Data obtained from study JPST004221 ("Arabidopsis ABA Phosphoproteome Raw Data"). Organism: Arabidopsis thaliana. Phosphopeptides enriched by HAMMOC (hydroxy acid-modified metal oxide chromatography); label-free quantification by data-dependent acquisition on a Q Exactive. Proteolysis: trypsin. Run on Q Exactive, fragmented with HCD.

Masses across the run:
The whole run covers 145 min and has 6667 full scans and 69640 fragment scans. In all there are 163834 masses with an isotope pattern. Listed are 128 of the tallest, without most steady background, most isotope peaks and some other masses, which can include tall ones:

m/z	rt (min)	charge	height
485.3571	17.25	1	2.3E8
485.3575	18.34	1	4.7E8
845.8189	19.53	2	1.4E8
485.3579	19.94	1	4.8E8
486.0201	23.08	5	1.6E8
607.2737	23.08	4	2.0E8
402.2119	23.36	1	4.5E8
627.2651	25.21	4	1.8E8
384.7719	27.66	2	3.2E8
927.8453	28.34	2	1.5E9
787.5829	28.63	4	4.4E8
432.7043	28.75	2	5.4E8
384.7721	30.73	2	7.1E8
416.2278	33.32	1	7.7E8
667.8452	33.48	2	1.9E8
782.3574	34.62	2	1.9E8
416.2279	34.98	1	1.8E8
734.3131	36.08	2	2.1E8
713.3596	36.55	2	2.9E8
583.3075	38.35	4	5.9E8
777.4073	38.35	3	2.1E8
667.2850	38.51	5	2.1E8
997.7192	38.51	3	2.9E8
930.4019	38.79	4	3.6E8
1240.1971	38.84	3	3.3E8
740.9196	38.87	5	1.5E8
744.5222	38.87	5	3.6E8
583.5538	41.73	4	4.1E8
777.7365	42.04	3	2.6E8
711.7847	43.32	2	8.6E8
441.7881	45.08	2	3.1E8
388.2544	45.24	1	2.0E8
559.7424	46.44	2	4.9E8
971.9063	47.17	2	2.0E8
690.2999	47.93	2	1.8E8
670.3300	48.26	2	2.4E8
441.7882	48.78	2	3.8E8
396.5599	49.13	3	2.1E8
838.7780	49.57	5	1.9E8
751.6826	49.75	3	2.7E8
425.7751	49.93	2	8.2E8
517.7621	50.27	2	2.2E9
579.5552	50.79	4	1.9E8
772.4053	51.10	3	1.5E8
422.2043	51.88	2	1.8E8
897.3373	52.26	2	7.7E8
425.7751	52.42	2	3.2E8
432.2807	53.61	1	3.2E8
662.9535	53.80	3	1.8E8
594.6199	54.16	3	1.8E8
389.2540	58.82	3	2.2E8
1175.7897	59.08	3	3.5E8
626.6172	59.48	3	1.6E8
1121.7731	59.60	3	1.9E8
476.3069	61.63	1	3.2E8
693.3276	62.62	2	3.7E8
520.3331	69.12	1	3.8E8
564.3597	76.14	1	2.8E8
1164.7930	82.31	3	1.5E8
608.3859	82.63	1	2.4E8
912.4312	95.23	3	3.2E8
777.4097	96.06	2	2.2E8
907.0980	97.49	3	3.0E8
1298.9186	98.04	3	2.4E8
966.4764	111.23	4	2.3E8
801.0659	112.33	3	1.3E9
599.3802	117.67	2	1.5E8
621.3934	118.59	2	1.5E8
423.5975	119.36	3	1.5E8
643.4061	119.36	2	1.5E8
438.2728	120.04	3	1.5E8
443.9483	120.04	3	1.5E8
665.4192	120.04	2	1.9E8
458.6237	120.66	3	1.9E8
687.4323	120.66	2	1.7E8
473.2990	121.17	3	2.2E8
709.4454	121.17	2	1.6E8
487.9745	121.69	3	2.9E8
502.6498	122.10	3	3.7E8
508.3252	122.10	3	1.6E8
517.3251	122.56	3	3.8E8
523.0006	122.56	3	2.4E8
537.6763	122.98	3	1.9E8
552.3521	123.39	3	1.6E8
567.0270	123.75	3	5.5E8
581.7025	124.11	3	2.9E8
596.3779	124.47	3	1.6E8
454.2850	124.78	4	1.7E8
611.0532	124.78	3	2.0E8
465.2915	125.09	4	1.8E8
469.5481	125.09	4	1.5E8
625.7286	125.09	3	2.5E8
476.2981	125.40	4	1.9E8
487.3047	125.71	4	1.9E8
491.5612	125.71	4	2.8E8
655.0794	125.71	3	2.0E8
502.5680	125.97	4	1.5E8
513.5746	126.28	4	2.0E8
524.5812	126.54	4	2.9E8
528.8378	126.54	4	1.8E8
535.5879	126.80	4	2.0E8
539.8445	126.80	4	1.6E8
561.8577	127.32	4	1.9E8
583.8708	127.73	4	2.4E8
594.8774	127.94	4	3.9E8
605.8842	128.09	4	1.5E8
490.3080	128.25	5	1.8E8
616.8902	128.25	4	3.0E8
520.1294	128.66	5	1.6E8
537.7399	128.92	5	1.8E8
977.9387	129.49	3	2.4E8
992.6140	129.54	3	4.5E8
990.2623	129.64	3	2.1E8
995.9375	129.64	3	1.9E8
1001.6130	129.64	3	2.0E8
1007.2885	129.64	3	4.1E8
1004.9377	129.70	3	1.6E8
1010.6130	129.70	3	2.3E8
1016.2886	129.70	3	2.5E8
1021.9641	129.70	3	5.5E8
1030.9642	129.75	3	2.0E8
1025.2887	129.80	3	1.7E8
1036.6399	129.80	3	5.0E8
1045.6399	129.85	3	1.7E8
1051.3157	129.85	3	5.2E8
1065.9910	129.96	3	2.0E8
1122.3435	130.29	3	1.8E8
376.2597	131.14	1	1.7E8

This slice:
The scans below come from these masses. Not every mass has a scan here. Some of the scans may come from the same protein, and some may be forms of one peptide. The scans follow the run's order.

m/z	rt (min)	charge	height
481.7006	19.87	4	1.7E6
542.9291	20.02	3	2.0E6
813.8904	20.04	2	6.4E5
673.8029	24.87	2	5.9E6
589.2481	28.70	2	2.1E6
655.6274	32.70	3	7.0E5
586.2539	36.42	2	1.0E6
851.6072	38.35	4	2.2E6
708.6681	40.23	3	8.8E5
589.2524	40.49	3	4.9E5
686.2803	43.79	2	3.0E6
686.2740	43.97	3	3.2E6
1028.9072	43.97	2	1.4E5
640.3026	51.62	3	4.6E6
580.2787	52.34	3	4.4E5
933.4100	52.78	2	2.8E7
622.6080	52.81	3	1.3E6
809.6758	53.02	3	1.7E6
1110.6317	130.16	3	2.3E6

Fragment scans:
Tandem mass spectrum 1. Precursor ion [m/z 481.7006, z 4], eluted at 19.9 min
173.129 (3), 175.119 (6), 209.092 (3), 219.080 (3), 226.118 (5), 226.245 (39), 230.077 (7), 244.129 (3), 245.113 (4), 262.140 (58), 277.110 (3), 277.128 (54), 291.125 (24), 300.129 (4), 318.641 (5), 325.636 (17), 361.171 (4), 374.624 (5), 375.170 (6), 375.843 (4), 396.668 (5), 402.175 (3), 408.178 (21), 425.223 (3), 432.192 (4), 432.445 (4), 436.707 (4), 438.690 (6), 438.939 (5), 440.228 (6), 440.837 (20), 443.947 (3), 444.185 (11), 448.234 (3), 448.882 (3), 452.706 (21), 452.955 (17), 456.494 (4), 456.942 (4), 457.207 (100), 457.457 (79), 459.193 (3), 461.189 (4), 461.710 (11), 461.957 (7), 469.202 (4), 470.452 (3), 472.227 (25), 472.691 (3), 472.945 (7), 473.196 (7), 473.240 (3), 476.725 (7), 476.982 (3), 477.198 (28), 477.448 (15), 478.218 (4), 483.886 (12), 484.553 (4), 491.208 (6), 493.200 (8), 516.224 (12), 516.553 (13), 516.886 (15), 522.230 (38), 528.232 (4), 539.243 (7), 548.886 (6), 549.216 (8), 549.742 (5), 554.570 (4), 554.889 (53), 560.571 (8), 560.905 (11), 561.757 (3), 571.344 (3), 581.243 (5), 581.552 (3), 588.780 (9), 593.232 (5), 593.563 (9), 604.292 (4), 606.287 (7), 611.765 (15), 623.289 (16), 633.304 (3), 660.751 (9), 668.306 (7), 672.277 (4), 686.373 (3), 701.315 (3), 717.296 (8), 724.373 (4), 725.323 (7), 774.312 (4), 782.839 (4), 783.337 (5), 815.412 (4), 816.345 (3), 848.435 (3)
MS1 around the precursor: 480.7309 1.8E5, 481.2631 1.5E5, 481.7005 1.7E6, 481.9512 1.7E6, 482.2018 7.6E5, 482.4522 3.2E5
Likeliest peptide: GDRDHS[Phospho]VDRSDLNDDK
Est. probability: 0.99
Interpreted peaks: 230.077 internal-ND, 244.129 y2-H2O+, 245.113 y2-NH3+, 262.140 y2+, 291.125 b5++, 325.636 b6-H3PO4++, 374.624 b6++, 375.170 b7-H3PO4++, 438.690 y14++++, 438.939 y14++++ M+1, 440.837 b11+++, 444.185 b4+, 457.207 p-H3PO4++++, 457.457 p-H3PO4++++ M+1, 473.196 y4-H2O+, 477.198 p-H2O++++, 477.448 p-NH3++++, 491.208 y4+, 516.553 b13+++, 516.886 b13+++ M+1, 539.243 y9++, 554.889 b14+++, 581.243 b5+, 588.780 y10++, 593.232 b15+++, 593.563 b15+++ M+1, 604.292 y5+, 611.765 b11-H3PO4++, 623.289 y11-H3PO4++, 660.751 b11++, 668.306 b12-H3PO4++, 672.277 y11++, 701.315 y6-H2O+, 717.296 b12++, 725.323 b13-H3PO4++, 774.312 b13++, 782.839 b14-H3PO4++, 783.337 b14-H3PO4++ M+1

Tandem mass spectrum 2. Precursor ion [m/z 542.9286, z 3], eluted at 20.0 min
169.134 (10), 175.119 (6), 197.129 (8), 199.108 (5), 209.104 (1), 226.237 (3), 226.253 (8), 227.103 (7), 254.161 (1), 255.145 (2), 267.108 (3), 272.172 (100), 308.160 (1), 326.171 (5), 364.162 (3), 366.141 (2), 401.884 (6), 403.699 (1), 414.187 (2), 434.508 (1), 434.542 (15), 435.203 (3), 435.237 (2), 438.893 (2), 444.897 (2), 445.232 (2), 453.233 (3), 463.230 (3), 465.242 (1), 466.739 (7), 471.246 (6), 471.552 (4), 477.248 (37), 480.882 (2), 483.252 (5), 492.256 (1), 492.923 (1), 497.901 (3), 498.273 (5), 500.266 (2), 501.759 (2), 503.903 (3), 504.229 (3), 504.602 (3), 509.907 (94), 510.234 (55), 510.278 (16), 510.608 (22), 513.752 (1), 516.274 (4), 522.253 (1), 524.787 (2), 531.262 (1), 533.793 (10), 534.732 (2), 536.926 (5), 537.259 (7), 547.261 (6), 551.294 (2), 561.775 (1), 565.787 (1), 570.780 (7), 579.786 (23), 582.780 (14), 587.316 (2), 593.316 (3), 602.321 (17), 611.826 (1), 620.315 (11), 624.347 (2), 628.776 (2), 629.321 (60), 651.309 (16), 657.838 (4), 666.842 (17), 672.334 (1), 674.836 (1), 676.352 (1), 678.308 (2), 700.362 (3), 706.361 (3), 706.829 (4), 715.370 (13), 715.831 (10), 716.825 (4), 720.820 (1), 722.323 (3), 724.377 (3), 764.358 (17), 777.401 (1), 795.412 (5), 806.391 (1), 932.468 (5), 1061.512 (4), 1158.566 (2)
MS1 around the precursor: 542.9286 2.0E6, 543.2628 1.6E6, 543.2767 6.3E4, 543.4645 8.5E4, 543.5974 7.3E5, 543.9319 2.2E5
Likeliest peptide: VPEHASQRPVSS[Phospho]PR
Est. probability: 0.98
Interpreted peaks: 169.134 a2+, 175.119 y1+, 197.129 b2+, 199.108 internal-PE-CO, 209.104 internal-HA, 227.103 internal-PE, 254.161 y2-H2O+, 255.145 y2-NH3+, 267.108 internal-EH, 272.172 y2+, 308.160 b3-H2O+, 326.171 b3+, 364.162 internal-PEH, 434.542 y11+++, 435.237 a4+, 453.233 b8++, 463.230 b4+, 498.273 y9-H3PO4++, 501.759 b9++, 509.907 y13+++, 533.793 y10-H3PO4++, 536.926 p-H2O+++, 537.259 p-NH3+++, 547.261 y9++, 551.294 b10++, 582.780 y10++, 602.321 y11-H3PO4++, 624.347 y6-H3PO4+, 629.321 b12-H3PO4++, 651.309 y11++, 666.842 y12-H3PO4++, 678.308 b12++, 706.829 y12-H2O++, 715.370 y13-H3PO4++, 715.831 y12++, 722.323 y6+, 764.358 y13++

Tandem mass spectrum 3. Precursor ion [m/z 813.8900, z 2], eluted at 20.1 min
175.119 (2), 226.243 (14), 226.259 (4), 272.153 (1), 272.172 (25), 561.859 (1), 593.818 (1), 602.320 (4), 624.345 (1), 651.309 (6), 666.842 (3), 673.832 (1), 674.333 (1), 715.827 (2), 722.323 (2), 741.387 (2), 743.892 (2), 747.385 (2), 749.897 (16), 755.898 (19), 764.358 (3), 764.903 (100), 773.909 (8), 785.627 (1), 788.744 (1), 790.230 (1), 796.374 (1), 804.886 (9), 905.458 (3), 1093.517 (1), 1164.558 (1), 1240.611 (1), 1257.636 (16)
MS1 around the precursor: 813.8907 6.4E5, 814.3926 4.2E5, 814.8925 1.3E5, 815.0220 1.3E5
The same neutral mass as scan 2, at another charge and at about the same time. Recurring here: that scan's y1+, y2+, y6+, y11++, y12++ and y13++.
Likeliest peptide: VPEHASQRPVSS[Phospho]PR
Est. probability: 0.90
Lower-ranked matches: VPEHASQRPVS[Phospho]SPR (confidence 0.05)
Interpreted peaks, taking the likeliest candidate: 175.119 y1+, 272.172 y2+, 602.320 y11-H3PO4++, 624.345 y6-H3PO4+, 651.309 y11++, 666.842 y12-H3PO4++, 715.827 y12++, 722.323 y6+, 764.358 y13++, 764.903 p-H3PO4++, 804.886 p-H2O++, 905.458 b8+, 1093.517 y9+, 1164.558 y10+, 1257.636 b12-H3PO4+

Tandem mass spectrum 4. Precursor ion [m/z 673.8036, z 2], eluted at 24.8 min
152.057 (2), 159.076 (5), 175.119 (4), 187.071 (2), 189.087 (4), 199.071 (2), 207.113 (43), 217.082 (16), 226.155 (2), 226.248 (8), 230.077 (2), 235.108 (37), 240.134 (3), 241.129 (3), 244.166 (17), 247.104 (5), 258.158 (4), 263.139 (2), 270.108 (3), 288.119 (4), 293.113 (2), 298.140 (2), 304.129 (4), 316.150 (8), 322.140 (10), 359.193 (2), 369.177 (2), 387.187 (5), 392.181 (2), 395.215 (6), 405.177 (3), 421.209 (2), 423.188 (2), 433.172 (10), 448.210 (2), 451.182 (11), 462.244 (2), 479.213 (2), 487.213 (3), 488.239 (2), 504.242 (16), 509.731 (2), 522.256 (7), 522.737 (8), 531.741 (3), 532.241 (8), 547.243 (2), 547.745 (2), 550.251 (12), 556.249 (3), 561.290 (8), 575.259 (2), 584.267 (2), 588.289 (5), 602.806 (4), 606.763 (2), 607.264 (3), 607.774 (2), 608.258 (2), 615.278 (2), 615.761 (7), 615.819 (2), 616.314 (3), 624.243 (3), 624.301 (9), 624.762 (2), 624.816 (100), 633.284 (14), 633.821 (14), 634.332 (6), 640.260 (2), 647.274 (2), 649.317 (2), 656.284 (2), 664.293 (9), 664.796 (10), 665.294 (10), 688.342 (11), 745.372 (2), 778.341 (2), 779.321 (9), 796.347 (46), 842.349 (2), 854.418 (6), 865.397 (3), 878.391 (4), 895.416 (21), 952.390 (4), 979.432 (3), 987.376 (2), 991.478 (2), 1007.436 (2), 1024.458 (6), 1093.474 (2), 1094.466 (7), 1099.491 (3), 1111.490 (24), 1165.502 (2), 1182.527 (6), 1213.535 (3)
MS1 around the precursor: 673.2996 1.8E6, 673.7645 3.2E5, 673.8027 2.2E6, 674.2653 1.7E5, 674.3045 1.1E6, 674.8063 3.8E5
Likeliest peptide: YASEVYEKENN isolated at M+1
Est. probability: 0.90
Interpreted peaks: 159.076 internal-AS, 189.087 internal-SE-CO, 199.071 internal-SE-H2O, 207.113 a2+, 217.082 internal-SE, 230.077 y2-NH3+, 235.108 b2+, 247.104 y2+, 263.139 internal-VY, 270.108 internal-ASE-H2O, 288.119 internal-ASE, 293.113 internal-YE, 298.140 internal-SEV-H2O, 304.129 b3-H2O+, 316.150 internal-SEV, 322.140 b3+, 369.177 internal-EKE-H2O, 387.187 internal-EKE, 392.181 internal-EVY, 421.209 internal-YEK, 423.188 a4+, 433.172 b4-H2O+, 448.210 y7++, 451.182 b4+, 479.213 internal-SEVY, 487.213 y4-NH3+, 504.242 y4+, 522.256 a5+, 532.241 b5-H2O+, 547.243 y9-H2O++, 547.745 y9-H2O++ M+1, 550.251 b5+, 556.249 y9++, 615.278 y5-H2O+, 633.284 y5+, 664.293 p-H2O++, 664.796 p-H2O++ M+1, 665.294 p-H2O++ M+2, 778.341 y6-H2O+, 779.321 y6-NH3+, 796.347 y6+, 842.349 b7+, 878.391 y7-NH3+, 895.416 y7+, 1007.436 y8-NH3+, 1024.458 y8+, 1093.474 y9-H2O+, 1094.466 y9-NH3+, 1099.491 b9+, 1111.490 y9+, 1165.502 y10-NH3+, 1182.527 y10+, 1213.535 b10+
Apparently also in the isolation window: TRHPS[Phospho]PETWR [z=2] - 175.119 y1+, 258.158 b2+, 395.215 b3+, 462.244 y3+, 688.342 y5+, 952.390 y7+

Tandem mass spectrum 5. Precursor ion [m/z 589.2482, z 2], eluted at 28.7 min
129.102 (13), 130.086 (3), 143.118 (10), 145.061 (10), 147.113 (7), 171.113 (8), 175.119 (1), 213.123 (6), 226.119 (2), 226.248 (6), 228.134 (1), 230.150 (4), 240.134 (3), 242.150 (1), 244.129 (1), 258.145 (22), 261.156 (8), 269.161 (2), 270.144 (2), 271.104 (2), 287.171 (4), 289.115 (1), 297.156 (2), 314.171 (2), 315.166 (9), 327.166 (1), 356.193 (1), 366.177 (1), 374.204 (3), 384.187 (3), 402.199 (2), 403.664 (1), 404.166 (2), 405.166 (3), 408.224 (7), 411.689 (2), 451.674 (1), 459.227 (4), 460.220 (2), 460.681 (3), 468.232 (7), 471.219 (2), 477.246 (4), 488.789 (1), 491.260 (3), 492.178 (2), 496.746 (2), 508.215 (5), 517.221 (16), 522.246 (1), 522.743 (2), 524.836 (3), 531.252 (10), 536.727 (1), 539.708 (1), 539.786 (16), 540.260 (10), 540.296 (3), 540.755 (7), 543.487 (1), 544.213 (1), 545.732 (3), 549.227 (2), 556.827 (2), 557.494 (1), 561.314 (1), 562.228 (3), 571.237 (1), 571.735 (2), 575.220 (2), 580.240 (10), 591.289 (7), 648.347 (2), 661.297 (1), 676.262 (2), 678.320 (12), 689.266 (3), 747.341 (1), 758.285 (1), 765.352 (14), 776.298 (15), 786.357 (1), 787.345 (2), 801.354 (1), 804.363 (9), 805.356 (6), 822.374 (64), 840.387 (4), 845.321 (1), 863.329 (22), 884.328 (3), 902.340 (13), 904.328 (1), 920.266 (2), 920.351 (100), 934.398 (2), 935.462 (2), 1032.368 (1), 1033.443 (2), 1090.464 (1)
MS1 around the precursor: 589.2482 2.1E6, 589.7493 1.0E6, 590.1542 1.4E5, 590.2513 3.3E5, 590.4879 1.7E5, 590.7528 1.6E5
Likeliest peptide: SGIGSSNS[Phospho]FNK
Est. probability: 0.99
Interpreted peaks: 129.102 y1-H2O+, 130.086 y1-NH3+, 143.118 internal-GI-CO, 145.061 b2+, 147.113 y1+, 171.113 internal-GI, 228.134 internal-GIG, 230.150 a3+, 240.134 b3-H2O+, 244.129 y2-NH3+, 258.145 b3+, 261.156 y2+, 271.104 internal-SSN-H2O, 287.171 a4+, 289.115 internal-SSN, 297.156 b4-H2O+, 315.166 b4+, 374.204 a5+, 384.187 b5-H2O+, 402.199 b5+, 408.224 y3+, 411.689 y8-H3PO4++, 451.674 y8-H2O++, 460.681 y8++, 468.232 y9-H3PO4++, 471.219 b6-H2O+, 477.246 y4-H3PO4+, 496.746 y10-H3PO4++, 508.215 y9-H2O++, 517.221 y9++, 536.727 y10-H2O++, 540.260 p-H3PO4++, 545.732 y10++, 575.220 y4+, 580.240 p-H2O++, 591.289 y5-H3PO4+, 678.320 y6-H3PO4+, 689.266 y5+, 758.285 y6-H2O+, 765.352 y7-H3PO4+, 776.298 y6+, 822.374 y8-H3PO4+, 845.321 y7-H2O+, 863.329 y7+, 902.340 y8-H2O+, 920.351 y8+, 935.462 y9-H3PO4+, 1033.443 y9+, 1090.464 y10+

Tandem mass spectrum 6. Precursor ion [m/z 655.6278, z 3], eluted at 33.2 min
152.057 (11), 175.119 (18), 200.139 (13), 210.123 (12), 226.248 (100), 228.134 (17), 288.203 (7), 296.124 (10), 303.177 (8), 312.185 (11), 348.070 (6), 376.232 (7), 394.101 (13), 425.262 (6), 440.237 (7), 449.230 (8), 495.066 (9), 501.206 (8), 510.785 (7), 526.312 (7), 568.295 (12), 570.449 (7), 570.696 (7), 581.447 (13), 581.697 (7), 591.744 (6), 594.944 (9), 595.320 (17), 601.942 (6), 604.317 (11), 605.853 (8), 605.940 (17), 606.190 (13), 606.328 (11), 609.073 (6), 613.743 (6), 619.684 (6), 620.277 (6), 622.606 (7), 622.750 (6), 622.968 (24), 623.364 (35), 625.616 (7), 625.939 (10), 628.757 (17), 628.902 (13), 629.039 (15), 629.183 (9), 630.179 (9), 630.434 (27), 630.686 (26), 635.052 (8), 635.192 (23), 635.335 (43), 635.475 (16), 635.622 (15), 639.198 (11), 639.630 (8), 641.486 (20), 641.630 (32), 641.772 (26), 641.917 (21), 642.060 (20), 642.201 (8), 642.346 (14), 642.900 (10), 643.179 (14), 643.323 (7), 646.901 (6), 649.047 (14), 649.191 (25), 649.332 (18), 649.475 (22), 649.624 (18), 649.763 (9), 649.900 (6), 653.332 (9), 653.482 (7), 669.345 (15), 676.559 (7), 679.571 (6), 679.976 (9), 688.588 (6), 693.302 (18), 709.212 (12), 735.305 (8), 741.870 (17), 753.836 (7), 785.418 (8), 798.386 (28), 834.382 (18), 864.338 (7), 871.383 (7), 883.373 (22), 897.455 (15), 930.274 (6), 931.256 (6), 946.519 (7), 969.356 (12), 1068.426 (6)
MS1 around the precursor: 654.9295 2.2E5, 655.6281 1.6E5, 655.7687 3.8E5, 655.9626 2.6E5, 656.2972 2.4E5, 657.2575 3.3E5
Likeliest peptide: AKGSDS[Phospho]VEDVVETQHQR
Est. probability: 0.80
Lower-ranked matches: AKGS[Phospho]DSVEDVVETQHQR (confidence 0.20)
Interpreted peaks, taking the likeliest candidate: 175.119 y1+, 200.139 b2+, 303.177 y2+, 440.237 y3+, 449.230 y7++, 568.295 y4+, 622.968 p-H3PO4+++, 649.624 p-H2O+++, 669.345 y5+, 753.836 y12++, 798.386 y6+, 834.382 y15-H3PO4++, 871.383 b9-H3PO4+, 883.373 y15++, 897.455 y7+, 969.356 b9+, 1068.426 b10+

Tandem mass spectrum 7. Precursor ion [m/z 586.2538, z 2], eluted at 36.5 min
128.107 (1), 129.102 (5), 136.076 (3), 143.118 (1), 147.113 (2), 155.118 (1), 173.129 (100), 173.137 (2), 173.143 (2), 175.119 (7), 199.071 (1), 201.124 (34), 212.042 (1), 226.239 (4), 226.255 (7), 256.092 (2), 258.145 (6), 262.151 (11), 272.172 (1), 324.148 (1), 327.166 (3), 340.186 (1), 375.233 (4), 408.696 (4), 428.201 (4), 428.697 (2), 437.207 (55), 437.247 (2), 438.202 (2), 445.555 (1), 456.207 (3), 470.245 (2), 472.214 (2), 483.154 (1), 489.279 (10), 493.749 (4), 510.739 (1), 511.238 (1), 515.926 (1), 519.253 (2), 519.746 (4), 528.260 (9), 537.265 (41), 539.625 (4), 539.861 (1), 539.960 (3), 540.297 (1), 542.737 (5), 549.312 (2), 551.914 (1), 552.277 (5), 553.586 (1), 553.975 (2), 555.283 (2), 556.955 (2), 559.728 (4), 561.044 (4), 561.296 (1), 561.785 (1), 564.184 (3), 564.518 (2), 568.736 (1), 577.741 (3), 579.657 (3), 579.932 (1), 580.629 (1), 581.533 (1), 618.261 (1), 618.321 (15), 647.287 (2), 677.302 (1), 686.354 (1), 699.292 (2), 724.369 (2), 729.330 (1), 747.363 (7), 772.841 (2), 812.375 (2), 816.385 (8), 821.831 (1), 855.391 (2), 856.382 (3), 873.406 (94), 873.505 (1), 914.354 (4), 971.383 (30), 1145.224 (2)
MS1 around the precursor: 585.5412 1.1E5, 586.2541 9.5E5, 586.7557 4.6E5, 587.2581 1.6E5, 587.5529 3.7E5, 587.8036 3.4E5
Likeliest peptide: SLGS[Phospho]EENLSR
Est. probability: 0.99
Interpreted peaks: 173.129 a2+, 175.119 y1+, 201.124 b2+, 258.145 b3+, 262.151 y2+, 327.166 b4-H3PO4+, 375.233 y3+, 408.696 y7-H3PO4++, 437.207 y8-H3PO4++, 456.207 b5-H3PO4+, 489.279 y4+, 493.749 y9-H3PO4++, 537.265 p-H3PO4++, 542.737 y9++, 577.741 p-NH3++, 618.321 y5+, 699.292 b7-H3PO4+, 747.363 y6+, 812.375 b8-H3PO4+, 816.385 y7-H3PO4+, 873.406 y8-H3PO4+, 914.354 y7+, 971.383 y8+

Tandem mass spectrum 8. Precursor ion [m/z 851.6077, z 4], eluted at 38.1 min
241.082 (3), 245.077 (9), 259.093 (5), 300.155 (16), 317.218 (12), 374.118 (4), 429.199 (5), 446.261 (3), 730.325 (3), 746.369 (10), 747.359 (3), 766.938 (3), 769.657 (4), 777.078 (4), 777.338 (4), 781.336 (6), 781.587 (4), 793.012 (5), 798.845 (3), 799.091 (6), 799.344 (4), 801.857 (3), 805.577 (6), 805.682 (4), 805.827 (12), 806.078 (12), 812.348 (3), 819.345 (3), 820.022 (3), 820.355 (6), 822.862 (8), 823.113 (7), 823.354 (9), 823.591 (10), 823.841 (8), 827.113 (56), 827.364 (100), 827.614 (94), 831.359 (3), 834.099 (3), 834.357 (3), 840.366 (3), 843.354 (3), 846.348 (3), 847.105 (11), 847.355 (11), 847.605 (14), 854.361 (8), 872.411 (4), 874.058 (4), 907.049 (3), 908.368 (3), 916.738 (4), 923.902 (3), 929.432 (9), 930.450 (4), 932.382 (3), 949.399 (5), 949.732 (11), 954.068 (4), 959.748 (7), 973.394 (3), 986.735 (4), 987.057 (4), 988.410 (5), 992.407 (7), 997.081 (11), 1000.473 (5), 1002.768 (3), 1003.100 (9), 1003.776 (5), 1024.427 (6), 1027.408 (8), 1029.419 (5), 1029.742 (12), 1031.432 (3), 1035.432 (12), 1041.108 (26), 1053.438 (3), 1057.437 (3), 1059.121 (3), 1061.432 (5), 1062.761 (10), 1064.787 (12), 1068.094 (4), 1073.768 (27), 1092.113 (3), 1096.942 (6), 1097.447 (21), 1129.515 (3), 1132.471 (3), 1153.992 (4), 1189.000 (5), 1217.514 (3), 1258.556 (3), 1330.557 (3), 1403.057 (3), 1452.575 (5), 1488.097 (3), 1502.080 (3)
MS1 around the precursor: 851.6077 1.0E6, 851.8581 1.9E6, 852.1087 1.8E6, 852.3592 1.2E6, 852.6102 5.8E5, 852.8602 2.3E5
Likeliest peptide: no peptide assigned

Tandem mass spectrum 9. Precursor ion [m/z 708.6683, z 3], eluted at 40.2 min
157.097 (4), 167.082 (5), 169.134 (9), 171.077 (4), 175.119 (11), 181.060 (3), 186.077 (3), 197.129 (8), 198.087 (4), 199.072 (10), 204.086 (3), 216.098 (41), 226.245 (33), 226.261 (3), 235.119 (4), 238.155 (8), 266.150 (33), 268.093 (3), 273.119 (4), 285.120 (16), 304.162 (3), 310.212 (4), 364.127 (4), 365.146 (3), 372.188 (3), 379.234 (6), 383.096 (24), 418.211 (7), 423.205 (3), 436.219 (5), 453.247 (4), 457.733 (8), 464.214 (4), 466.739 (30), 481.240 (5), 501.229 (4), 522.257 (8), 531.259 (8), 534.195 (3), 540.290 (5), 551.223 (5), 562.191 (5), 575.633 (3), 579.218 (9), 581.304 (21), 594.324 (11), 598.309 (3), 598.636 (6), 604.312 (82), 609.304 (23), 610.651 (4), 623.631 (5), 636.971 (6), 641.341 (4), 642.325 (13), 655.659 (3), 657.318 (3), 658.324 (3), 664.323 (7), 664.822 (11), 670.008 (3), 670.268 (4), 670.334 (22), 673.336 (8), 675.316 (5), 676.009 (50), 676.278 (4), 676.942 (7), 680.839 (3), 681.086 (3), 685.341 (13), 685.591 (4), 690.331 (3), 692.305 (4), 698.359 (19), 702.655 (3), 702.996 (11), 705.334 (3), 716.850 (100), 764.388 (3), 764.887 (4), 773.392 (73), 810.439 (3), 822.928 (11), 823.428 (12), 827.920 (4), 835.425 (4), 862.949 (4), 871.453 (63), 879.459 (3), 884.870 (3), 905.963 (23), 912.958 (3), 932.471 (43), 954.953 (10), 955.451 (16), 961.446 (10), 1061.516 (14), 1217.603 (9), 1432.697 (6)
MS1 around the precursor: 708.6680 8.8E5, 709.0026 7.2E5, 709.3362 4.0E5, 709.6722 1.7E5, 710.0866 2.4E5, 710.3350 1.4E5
Likeliest peptide: TNS[Phospho]PVISQGVEPHGTHVER
Est. probability: 0.99
Interpreted peaks: 157.097 internal-GV, 169.134 internal-PV-CO, 175.119 y1+, 197.129 internal-PV, 198.087 b2-H2O+, 199.072 b2-NH3+, 216.098 b2+, 235.119 internal-PH, 273.119 internal-SQG, 285.120 b3-H3PO4+, 304.162 y2+, 310.212 internal-PVI, 364.127 internal-S[Phospho]PV, 372.188 internal-SQGV, 383.096 b3+, 418.211 y7++, 457.733 y8-H2O++, 466.739 y8++, 481.240 b5-H3PO4+, 522.257 y9-H2O++, 531.259 y9++, 540.290 y4+, 551.223 a5+, 562.191 b5-NH3+, 579.218 b5+, 581.304 y16+++, 594.324 b6-H3PO4+, 609.304 y11++, 636.971 y17+++, 641.341 y5+, 664.323 y12-H2O++, 664.822 y12-H2O++ M+1, 673.336 y12++, 676.009 p-H3PO4+++, 692.305 b6+, 698.359 y6+, 702.996 p-NH3+++, 716.850 y13++, 764.388 y14-H2O++, 764.887 y14-NH3++, 773.392 y14++, 822.928 y15++, 823.428 y15++ M+1, 835.425 y7+, 871.453 y16++, 905.963 y17-H3PO4++, 932.471 y8+, 954.953 y17++, 955.451 y17++ M+1, 1061.516 y9+, 1217.603 y11+, 1432.697 y13+

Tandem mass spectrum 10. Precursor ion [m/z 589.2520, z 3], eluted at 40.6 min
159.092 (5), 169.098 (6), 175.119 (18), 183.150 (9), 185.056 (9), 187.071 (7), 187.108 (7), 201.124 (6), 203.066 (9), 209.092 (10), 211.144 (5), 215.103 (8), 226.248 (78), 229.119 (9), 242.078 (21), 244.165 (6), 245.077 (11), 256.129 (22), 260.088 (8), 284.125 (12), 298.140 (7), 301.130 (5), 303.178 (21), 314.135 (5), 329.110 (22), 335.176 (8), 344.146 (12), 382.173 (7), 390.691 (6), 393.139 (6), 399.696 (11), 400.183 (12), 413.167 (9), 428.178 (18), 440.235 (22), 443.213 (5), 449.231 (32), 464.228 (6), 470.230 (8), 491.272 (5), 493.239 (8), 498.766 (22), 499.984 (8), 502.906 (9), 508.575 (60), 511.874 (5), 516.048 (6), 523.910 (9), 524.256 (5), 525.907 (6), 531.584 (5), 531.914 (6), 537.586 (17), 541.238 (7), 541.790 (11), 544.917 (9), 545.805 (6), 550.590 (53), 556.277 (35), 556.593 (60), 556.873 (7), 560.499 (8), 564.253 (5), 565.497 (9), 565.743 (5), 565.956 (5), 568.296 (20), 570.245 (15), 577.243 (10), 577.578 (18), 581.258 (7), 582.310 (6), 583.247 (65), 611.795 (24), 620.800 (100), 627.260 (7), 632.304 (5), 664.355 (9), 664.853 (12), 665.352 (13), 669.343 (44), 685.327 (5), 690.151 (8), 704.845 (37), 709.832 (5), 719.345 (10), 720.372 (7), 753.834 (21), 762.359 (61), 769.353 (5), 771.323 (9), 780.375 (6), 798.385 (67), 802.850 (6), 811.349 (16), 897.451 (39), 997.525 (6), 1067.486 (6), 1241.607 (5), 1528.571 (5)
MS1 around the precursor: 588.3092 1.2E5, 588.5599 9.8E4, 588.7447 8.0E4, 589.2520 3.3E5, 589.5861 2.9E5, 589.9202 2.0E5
Likeliest peptide: GSDS[Phospho]VEDVVETQHQR
Est. probability: 0.99
Interpreted peaks: 175.119 y1+, 185.056 internal-SD-H2O, 187.108 internal-DV-CO, 201.124 internal-VE-CO, 203.066 internal-SD, 215.103 internal-DV, 229.119 internal-VE, 242.078 b3-H2O+, 245.077 internal-ED, 260.088 b3+, 303.178 y2+, 329.110 b4-H3PO4+, 335.176 y5++, 344.146 internal-VED, 390.691 y6-H2O++, 399.696 y6++, 428.178 b5-H3PO4+, 440.235 y3+, 443.213 internal-VEDV, 449.231 y7++, 498.766 y8++, 541.238 y13+++, 556.277 y9++, 556.593 p-H3PO4+++, 568.296 y4+, 570.245 y14+++, 583.247 p-H2O+++, 611.795 y10-H2O++, 620.800 y10++, 669.343 y5+, 704.845 y12-H3PO4++, 753.834 y12++, 762.359 y13-H3PO4++, 771.323 b8-H3PO4+, 780.375 y6-H2O+, 798.385 y6+, 811.349 y13++, 897.451 y7+

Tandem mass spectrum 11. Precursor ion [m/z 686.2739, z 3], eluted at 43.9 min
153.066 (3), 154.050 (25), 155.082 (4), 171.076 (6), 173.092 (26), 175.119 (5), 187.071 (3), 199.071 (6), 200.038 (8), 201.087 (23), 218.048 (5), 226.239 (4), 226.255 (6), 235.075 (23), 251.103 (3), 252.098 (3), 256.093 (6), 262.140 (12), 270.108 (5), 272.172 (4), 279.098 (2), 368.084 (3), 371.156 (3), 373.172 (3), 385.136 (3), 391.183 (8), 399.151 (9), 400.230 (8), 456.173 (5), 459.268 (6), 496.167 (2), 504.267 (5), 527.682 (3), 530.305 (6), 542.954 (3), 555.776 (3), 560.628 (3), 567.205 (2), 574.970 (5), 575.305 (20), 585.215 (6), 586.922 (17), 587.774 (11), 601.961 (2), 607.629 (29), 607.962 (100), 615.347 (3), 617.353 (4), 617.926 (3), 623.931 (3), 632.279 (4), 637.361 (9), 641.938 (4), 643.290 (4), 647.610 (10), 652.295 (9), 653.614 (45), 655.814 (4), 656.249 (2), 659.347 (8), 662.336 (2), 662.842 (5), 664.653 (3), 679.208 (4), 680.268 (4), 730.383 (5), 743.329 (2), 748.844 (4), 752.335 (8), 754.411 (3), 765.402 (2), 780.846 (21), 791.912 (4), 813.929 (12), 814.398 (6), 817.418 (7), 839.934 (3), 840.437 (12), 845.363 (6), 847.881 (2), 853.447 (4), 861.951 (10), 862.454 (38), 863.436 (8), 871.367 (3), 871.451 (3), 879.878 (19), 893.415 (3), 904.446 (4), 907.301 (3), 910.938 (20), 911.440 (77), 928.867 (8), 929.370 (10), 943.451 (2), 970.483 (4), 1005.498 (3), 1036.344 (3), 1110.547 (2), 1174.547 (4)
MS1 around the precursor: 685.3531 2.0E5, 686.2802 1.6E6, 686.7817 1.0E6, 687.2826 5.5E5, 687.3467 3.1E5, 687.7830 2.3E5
Likeliest peptide: AES[Phospho]EGEAEGM[Oxidation]ESHLIEDK
Est. probability: 0.99
Interpreted peaks: 173.092 a2+, 201.087 b2+, 262.140 y2+, 270.108 b3-H3PO4+, 368.084 b3+, 373.172 y3-H2O+, 391.183 y3+, 399.151 b4-H3PO4+, 456.173 b5-H3PO4+, 504.267 y4+, 555.776 y10-CH4SO++, 585.215 b6-H3PO4+, 587.774 y10++, 617.353 y5+, 643.290 y11-H2O++, 652.295 y11++, 653.614 p-H3PO4+++, 656.249 b7-H3PO4+, 680.268 p-H2O+++, 743.329 y13-H2O++, 748.844 y14-CH4SO++, 752.335 y13++, 754.411 y6+, 780.846 y14++, 845.363 y15++, 879.878 y16-H3PO4++, 928.867 y16++, 929.370 y16++ M+1, 970.483 y8+, 1110.547 y10-CH4SO+, 1174.547 y10+

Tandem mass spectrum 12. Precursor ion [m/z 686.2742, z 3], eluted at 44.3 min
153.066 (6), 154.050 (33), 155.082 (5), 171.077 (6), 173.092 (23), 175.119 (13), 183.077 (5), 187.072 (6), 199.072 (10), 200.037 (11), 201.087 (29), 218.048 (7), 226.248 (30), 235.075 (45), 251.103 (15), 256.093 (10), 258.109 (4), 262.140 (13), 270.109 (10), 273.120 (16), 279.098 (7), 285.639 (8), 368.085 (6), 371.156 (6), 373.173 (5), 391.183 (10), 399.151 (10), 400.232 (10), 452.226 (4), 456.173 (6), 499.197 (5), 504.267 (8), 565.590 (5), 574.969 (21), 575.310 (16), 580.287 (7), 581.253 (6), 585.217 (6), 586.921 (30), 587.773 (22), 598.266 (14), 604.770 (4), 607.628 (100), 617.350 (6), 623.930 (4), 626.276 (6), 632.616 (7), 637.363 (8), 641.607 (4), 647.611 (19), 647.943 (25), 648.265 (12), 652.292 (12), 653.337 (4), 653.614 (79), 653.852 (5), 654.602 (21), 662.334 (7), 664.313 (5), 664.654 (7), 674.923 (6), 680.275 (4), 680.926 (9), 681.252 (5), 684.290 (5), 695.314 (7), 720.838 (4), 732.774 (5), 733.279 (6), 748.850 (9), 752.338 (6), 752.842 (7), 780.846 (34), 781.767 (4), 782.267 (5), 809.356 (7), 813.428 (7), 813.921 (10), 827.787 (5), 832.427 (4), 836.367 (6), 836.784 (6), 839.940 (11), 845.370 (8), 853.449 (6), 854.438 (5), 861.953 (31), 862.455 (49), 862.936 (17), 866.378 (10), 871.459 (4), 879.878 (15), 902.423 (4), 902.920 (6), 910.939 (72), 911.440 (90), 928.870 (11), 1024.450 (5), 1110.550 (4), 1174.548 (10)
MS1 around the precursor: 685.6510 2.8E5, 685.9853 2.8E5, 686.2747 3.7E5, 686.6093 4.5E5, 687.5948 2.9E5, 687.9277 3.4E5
Same precursor as scan 11 and at about the same time. Recurring here: scan 11's y5+, y10+, y10++, y11++, y13++, y14++, y15++ and y16++.
Likeliest peptide: AES[Phospho]EGEAEGM[Oxidation]ESHLIEDK
Est. probability: 0.99
Interpreted peaks: 173.092 a2+, 183.077 b2-H2O+, 201.087 b2+, 258.109 internal-GEA, 262.140 y2+, 270.109 b3-H3PO4+, 368.085 b3+, 373.173 y3-H2O+, 391.183 y3+, 399.151 b4-H3PO4+, 456.173 b5-H3PO4+, 504.267 y4+, 585.217 b6-H3PO4+, 587.773 y10++, 617.350 y5+, 652.292 y11++, 653.614 p-H3PO4+++, 680.275 p-H2O+++, 748.850 y14-CH4SO++, 752.338 y13++, 752.842 y13++ M+1, 780.846 y14++, 836.367 y15-H2O++, 845.370 y15++, 879.878 y16-H3PO4++, 928.870 y16++, 1110.550 y10-CH4SO+, 1174.548 y10+

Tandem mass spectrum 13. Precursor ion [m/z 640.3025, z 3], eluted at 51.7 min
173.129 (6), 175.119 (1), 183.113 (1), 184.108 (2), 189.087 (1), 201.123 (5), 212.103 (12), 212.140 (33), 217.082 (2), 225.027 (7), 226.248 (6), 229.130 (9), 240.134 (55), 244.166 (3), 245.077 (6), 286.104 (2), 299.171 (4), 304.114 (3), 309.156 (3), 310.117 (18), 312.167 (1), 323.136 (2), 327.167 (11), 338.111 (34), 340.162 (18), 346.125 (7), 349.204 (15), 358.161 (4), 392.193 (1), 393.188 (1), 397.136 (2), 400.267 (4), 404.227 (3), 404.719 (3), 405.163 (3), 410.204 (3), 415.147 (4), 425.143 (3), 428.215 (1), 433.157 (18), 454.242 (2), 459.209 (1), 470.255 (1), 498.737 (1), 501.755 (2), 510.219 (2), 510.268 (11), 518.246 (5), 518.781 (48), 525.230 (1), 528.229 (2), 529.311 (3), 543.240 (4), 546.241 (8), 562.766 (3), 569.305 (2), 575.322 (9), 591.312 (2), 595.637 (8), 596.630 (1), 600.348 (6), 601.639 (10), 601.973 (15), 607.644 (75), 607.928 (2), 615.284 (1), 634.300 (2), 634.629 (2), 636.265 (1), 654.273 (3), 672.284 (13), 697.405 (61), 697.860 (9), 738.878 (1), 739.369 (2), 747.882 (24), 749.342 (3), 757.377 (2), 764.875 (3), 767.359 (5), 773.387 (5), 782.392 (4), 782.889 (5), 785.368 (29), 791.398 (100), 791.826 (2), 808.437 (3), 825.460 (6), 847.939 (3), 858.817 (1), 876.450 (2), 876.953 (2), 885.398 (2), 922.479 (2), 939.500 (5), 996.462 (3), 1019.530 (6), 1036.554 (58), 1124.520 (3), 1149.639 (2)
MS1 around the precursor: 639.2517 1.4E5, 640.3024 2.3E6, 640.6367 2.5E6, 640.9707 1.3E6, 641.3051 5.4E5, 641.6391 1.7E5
Likeliest peptide: S[Phospho]GLSTDEIPNQPAERPK
Est. probability: 0.99
Interpreted peaks: 173.129 internal-LS-CO, 183.113 internal-LS-H2O, 184.108 internal-PN-CO, 189.087 internal-ST, 201.123 internal-LS, 212.103 internal-PN, 217.082 internal-TD, 225.027 b2+, 240.134 b3-H3PO4+, 244.166 y2+, 245.077 internal-DE, 286.104 internal-STD-H2O, 304.114 internal-STD, 310.117 a3+, 327.167 b4-H3PO4+, 338.111 b3+, 340.162 internal-PNQ, 346.125 internal-TDE, 349.204 y6++, 358.161 internal-DEI, 400.267 y3+, 404.227 y7-H2O++, 404.719 y7-NH3++, 425.143 b4+, 428.215 b5-H3PO4+, 433.157 internal-STDE, 454.242 internal-PAER, 459.209 internal-TDEI, 470.255 y8++, 510.268 y9-NH3++, 518.781 y9++, 529.311 y4+, 543.240 b6-H3PO4+, 575.322 y10++, 600.348 y5+, 607.644 p-H3PO4+++, 634.300 p-H2O+++, 634.629 p-NH3+++, 672.284 b7-H3PO4+, 697.405 y6+, 738.878 y13-H2O++, 739.369 y13-NH3++, 747.882 y13++, 782.392 y14-H2O++, 782.889 y14-NH3++, 785.368 b8-H3PO4+, 791.398 y14++, 808.437 y7-NH3+, 825.460 y7+, 847.939 y15++, 876.450 y16++, 876.953 y16++ M+1, 922.479 y8-NH3+, 939.500 y8+, 996.462 b10-H3PO4+, 1019.530 y9-NH3+, 1036.554 y9+, 1124.520 b11-H3PO4+, 1149.639 y10+

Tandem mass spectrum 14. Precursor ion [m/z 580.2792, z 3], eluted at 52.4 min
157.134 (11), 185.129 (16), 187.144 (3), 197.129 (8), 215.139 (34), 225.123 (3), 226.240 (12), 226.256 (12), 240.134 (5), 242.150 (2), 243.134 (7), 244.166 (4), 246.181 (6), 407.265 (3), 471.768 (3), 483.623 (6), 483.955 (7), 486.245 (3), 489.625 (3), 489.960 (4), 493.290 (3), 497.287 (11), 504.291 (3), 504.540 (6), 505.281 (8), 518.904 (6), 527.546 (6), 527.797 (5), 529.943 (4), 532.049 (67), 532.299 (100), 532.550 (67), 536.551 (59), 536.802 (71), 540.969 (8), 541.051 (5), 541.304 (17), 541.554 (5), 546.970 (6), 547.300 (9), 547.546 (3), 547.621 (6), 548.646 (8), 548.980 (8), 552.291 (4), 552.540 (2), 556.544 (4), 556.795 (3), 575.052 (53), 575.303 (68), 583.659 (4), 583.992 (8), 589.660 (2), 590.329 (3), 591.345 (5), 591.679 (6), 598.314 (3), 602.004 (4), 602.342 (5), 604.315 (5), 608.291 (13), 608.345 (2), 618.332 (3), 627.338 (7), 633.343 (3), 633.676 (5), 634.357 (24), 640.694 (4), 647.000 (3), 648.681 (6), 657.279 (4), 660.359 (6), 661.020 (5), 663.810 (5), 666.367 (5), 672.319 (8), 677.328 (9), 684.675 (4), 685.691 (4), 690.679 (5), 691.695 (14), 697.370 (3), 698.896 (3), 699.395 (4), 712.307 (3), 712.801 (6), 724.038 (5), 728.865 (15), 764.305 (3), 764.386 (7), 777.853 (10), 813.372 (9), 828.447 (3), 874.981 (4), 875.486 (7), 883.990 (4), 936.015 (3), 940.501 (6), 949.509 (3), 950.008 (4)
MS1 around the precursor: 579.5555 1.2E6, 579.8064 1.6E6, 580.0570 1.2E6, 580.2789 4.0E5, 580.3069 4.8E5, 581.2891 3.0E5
Likeliest peptide: IALQGS[Phospho]GGDRELM[Oxidation]APK
Est. probability: 0.90
Interpreted peaks: 157.134 a2+, 185.129 b2+, 244.166 y2+, 518.904 y14+++, 547.621 p-H3PO4+++, 608.291 y12-H3PO4++, 657.279 y12++, 672.319 y13-H3PO4++, 712.307 y13-H2O++, 728.865 y14-H3PO4++, 764.386 y15-H3PO4++, 777.853 y14++, 813.372 y15++

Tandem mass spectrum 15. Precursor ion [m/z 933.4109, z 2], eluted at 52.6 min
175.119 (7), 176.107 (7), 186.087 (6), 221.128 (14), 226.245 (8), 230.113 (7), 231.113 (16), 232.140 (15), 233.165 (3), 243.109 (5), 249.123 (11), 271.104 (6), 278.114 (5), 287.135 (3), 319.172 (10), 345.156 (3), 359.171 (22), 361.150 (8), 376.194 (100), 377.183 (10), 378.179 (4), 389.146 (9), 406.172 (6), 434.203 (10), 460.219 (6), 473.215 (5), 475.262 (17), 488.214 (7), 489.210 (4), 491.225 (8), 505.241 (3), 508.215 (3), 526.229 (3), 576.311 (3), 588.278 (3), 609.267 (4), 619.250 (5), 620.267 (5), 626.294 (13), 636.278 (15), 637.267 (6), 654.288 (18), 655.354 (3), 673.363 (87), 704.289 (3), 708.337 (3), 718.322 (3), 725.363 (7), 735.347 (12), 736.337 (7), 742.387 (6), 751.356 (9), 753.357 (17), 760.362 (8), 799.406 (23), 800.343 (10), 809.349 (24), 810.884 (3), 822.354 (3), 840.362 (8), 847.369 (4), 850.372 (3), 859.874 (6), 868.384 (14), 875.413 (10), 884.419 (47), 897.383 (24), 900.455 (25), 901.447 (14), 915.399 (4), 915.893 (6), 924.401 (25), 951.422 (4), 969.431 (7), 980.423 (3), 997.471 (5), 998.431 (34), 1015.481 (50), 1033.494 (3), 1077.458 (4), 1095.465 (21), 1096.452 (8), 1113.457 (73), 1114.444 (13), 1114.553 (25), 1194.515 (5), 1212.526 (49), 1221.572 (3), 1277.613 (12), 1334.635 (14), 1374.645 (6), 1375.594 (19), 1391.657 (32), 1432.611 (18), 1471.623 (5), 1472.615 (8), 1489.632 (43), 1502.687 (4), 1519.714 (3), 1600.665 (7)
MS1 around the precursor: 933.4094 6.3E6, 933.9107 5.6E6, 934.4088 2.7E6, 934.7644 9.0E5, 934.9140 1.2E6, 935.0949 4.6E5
Likeliest peptide: FTQGGYVDTGS[Phospho]PTVGSGR
Est. probability: 0.99
Interpreted peaks: 175.119 y1+, 186.087 internal-QG, 221.128 a2+, 230.113 internal-TQ, 231.113 b2-H2O+, 232.140 y2+, 243.109 internal-QGG, 249.123 b2+, 278.114 internal-GGY, 287.135 internal-TQG, 319.172 y3+, 359.171 b3-H2O+, 376.194 y4+, 377.183 b3+, 406.172 internal-QGGY, 434.203 b4+, 473.215 b5-H2O+, 475.262 y5+, 491.225 b5+, 576.311 y6+, 626.294 a6+, 636.278 b6-H2O+, 637.267 b6-NH3+, 654.288 b6+, 655.354 y7-H2O+, 673.363 y7+, 725.363 a7+, 735.347 b7-H2O+, 736.337 b7-NH3+, 742.387 y8-H3PO4+, 753.357 b7+, 760.362 y16-H3PO4++, 799.406 y9-H3PO4+, 800.343 y16-H2O++, 809.349 y16++, 810.884 y17-H3PO4++, 822.354 y8-H2O+, 840.362 y8+, 850.372 b8-H2O+, 859.874 y17++, 868.384 b8+, 884.419 p-H3PO4++, 897.383 y9+, 900.455 y10-H3PO4+, 924.401 p-H2O++, 951.422 b9-H2O+, 969.431 b9+, 980.423 y10-H2O+, 998.431 y10+, 1015.481 y11-H3PO4+, 1095.465 b11-H3PO4+, 1113.457 y11+, 1114.553 y12-H3PO4+, 1194.515 y12-H2O+, 1212.526 y12+, 1277.613 y13-H3PO4+, 1334.635 y14-H3PO4+, 1375.594 y13+, 1391.657 y15-H3PO4+, 1432.611 y14+, 1471.623 y15-H2O+, 1472.615 b14-H2O+, 1489.632 y15+, 1519.714 y16-H3PO4+, 1600.665 y16-NH3+

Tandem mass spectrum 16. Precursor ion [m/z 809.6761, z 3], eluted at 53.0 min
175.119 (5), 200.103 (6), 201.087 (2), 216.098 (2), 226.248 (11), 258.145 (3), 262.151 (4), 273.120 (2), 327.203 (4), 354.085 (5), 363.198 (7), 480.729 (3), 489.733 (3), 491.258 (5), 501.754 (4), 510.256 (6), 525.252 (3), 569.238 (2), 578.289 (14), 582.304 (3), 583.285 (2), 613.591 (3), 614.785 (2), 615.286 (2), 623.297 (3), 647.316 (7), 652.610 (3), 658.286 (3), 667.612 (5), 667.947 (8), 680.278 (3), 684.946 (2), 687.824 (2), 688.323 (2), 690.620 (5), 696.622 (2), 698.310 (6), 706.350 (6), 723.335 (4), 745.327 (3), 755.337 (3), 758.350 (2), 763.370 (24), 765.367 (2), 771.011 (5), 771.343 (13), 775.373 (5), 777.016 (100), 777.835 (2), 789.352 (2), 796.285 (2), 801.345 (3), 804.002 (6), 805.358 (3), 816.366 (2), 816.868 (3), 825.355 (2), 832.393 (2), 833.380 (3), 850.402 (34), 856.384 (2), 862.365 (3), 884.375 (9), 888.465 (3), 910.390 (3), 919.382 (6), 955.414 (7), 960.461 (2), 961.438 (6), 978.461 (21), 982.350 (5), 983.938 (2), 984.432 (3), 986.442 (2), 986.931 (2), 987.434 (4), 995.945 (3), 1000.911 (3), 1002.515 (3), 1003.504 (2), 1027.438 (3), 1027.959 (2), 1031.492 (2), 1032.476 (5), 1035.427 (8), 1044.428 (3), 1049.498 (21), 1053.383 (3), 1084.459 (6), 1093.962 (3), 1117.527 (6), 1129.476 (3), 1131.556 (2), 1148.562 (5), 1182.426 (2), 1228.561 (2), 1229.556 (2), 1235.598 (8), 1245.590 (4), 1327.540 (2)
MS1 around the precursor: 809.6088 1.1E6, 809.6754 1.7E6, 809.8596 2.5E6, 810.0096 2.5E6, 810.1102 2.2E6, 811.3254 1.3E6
Likeliest peptide: S[Phospho]RDLEDGEAEQDNLQHFSEK
Est. probability: 0.99
Interpreted peaks: 258.145 y2-H2O+, 501.754 y8++, 510.256 y4+, 583.285 b5-H3PO4+, 614.785 y10-NH3++, 615.286 y10-NH3++ M+1, 623.297 y10++, 647.316 y5+, 687.824 y11++, 688.323 y11++ M+1, 698.310 b6-H3PO4+, 723.335 y12++, 755.337 b7-H3PO4+, 758.350 y6-NH3+, 775.373 y6+, 777.016 p-H3PO4+++, 777.835 b14-H3PO4++, 796.285 b6+, 804.002 p-NH3+++, 816.366 y14++, 816.868 y14++ M+1, 884.375 b8-H3PO4+, 888.465 y7+, 910.390 b16-H3PO4++, 955.414 b9-H3PO4+, 982.350 b8+, 983.938 b17-H3PO4++, 984.432 b17-H3PO4++ M+1, 986.442 y17-NH3++, 1002.515 y8+, 1027.438 b18-H3PO4++, 1053.383 b9+, 1084.459 b10-H3PO4+, 1117.527 y9+, 1182.426 b10+, 1228.561 y10-NH3+, 1229.556 y10-NH3+ M+1, 1245.590 y10+, 1327.540 b12-H3PO4+

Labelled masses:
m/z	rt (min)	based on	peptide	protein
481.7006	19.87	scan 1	GDRDHS[Phospho]VDRSDLNDDK	SNL2
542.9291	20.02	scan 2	VPEHASQRPVSS[Phospho]PR	T23J18.15 (Q9LPY6)
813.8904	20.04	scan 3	VPEHASQRPVSS[Phospho]PR (site uncertain)	T23J18.15 (Q9LPY6)
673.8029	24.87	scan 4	YASEVYEKENN isolated at M+1	MSD1
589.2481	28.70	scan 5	SGIGSSNS[Phospho]FNK	T23J18.15 (Q9LPY6)
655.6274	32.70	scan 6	AKGSDS[Phospho]VEDVVETQHQR (site uncertain)	SNL2
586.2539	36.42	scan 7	SLGS[Phospho]EENLSR	SNL2
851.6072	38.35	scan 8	unassigned	-
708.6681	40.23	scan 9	TNS[Phospho]PVISQGVEPHGTHVER	T23J18.15 (Q9LPY6)
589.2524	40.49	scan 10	GSDS[Phospho]VEDVVETQHQR	SNL2
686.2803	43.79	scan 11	AES[Phospho]EGEAEGM[Oxidation]ESHLIEDK	SNL2
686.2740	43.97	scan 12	AES[Phospho]EGEAEGM[Oxidation]ESHLIEDK	SNL2
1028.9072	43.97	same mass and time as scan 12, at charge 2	AES[Phospho]EGEAEGM[Oxidation]ESHLIEDK	SNL2
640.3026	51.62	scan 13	S[Phospho]GLSTDEIPNQPAERPK	T23J18.15 (Q9LPY6)
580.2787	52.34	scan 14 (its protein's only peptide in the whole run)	IALQGS[Phospho]GGDRELM[Oxidation]APK	NUP62 (rests on one peptide)
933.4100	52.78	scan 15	FTQGGYVDTGS[Phospho]PTVGSGR	hypothetical protein (A0A178VWX1)
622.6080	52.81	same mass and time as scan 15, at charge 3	FTQGGYVDTGS[Phospho]PTVGSGR	hypothetical protein (A0A178VWX1)
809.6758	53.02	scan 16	S[Phospho]RDLEDGEAEQDNLQHFSEK	SNL2
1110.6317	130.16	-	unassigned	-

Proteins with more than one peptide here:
- Scans 1, 6, 7, 10, 11, 12 and 16: 6 peptides of Paired amphipathic helix protein Sin3-like 2 (SNL2, Q9LFQ3). These scans cover residues 246-261, 283-302, 413-422, 742-758 and 1021-1038 of its 1367 residues.
- Scans 2, 3, 5, 9 and 13: 4 peptides of T23J18.15 (Q9LPY6). These scans cover residues 224-242, 373-389, 474-487 and 580-590 of its 617 residues.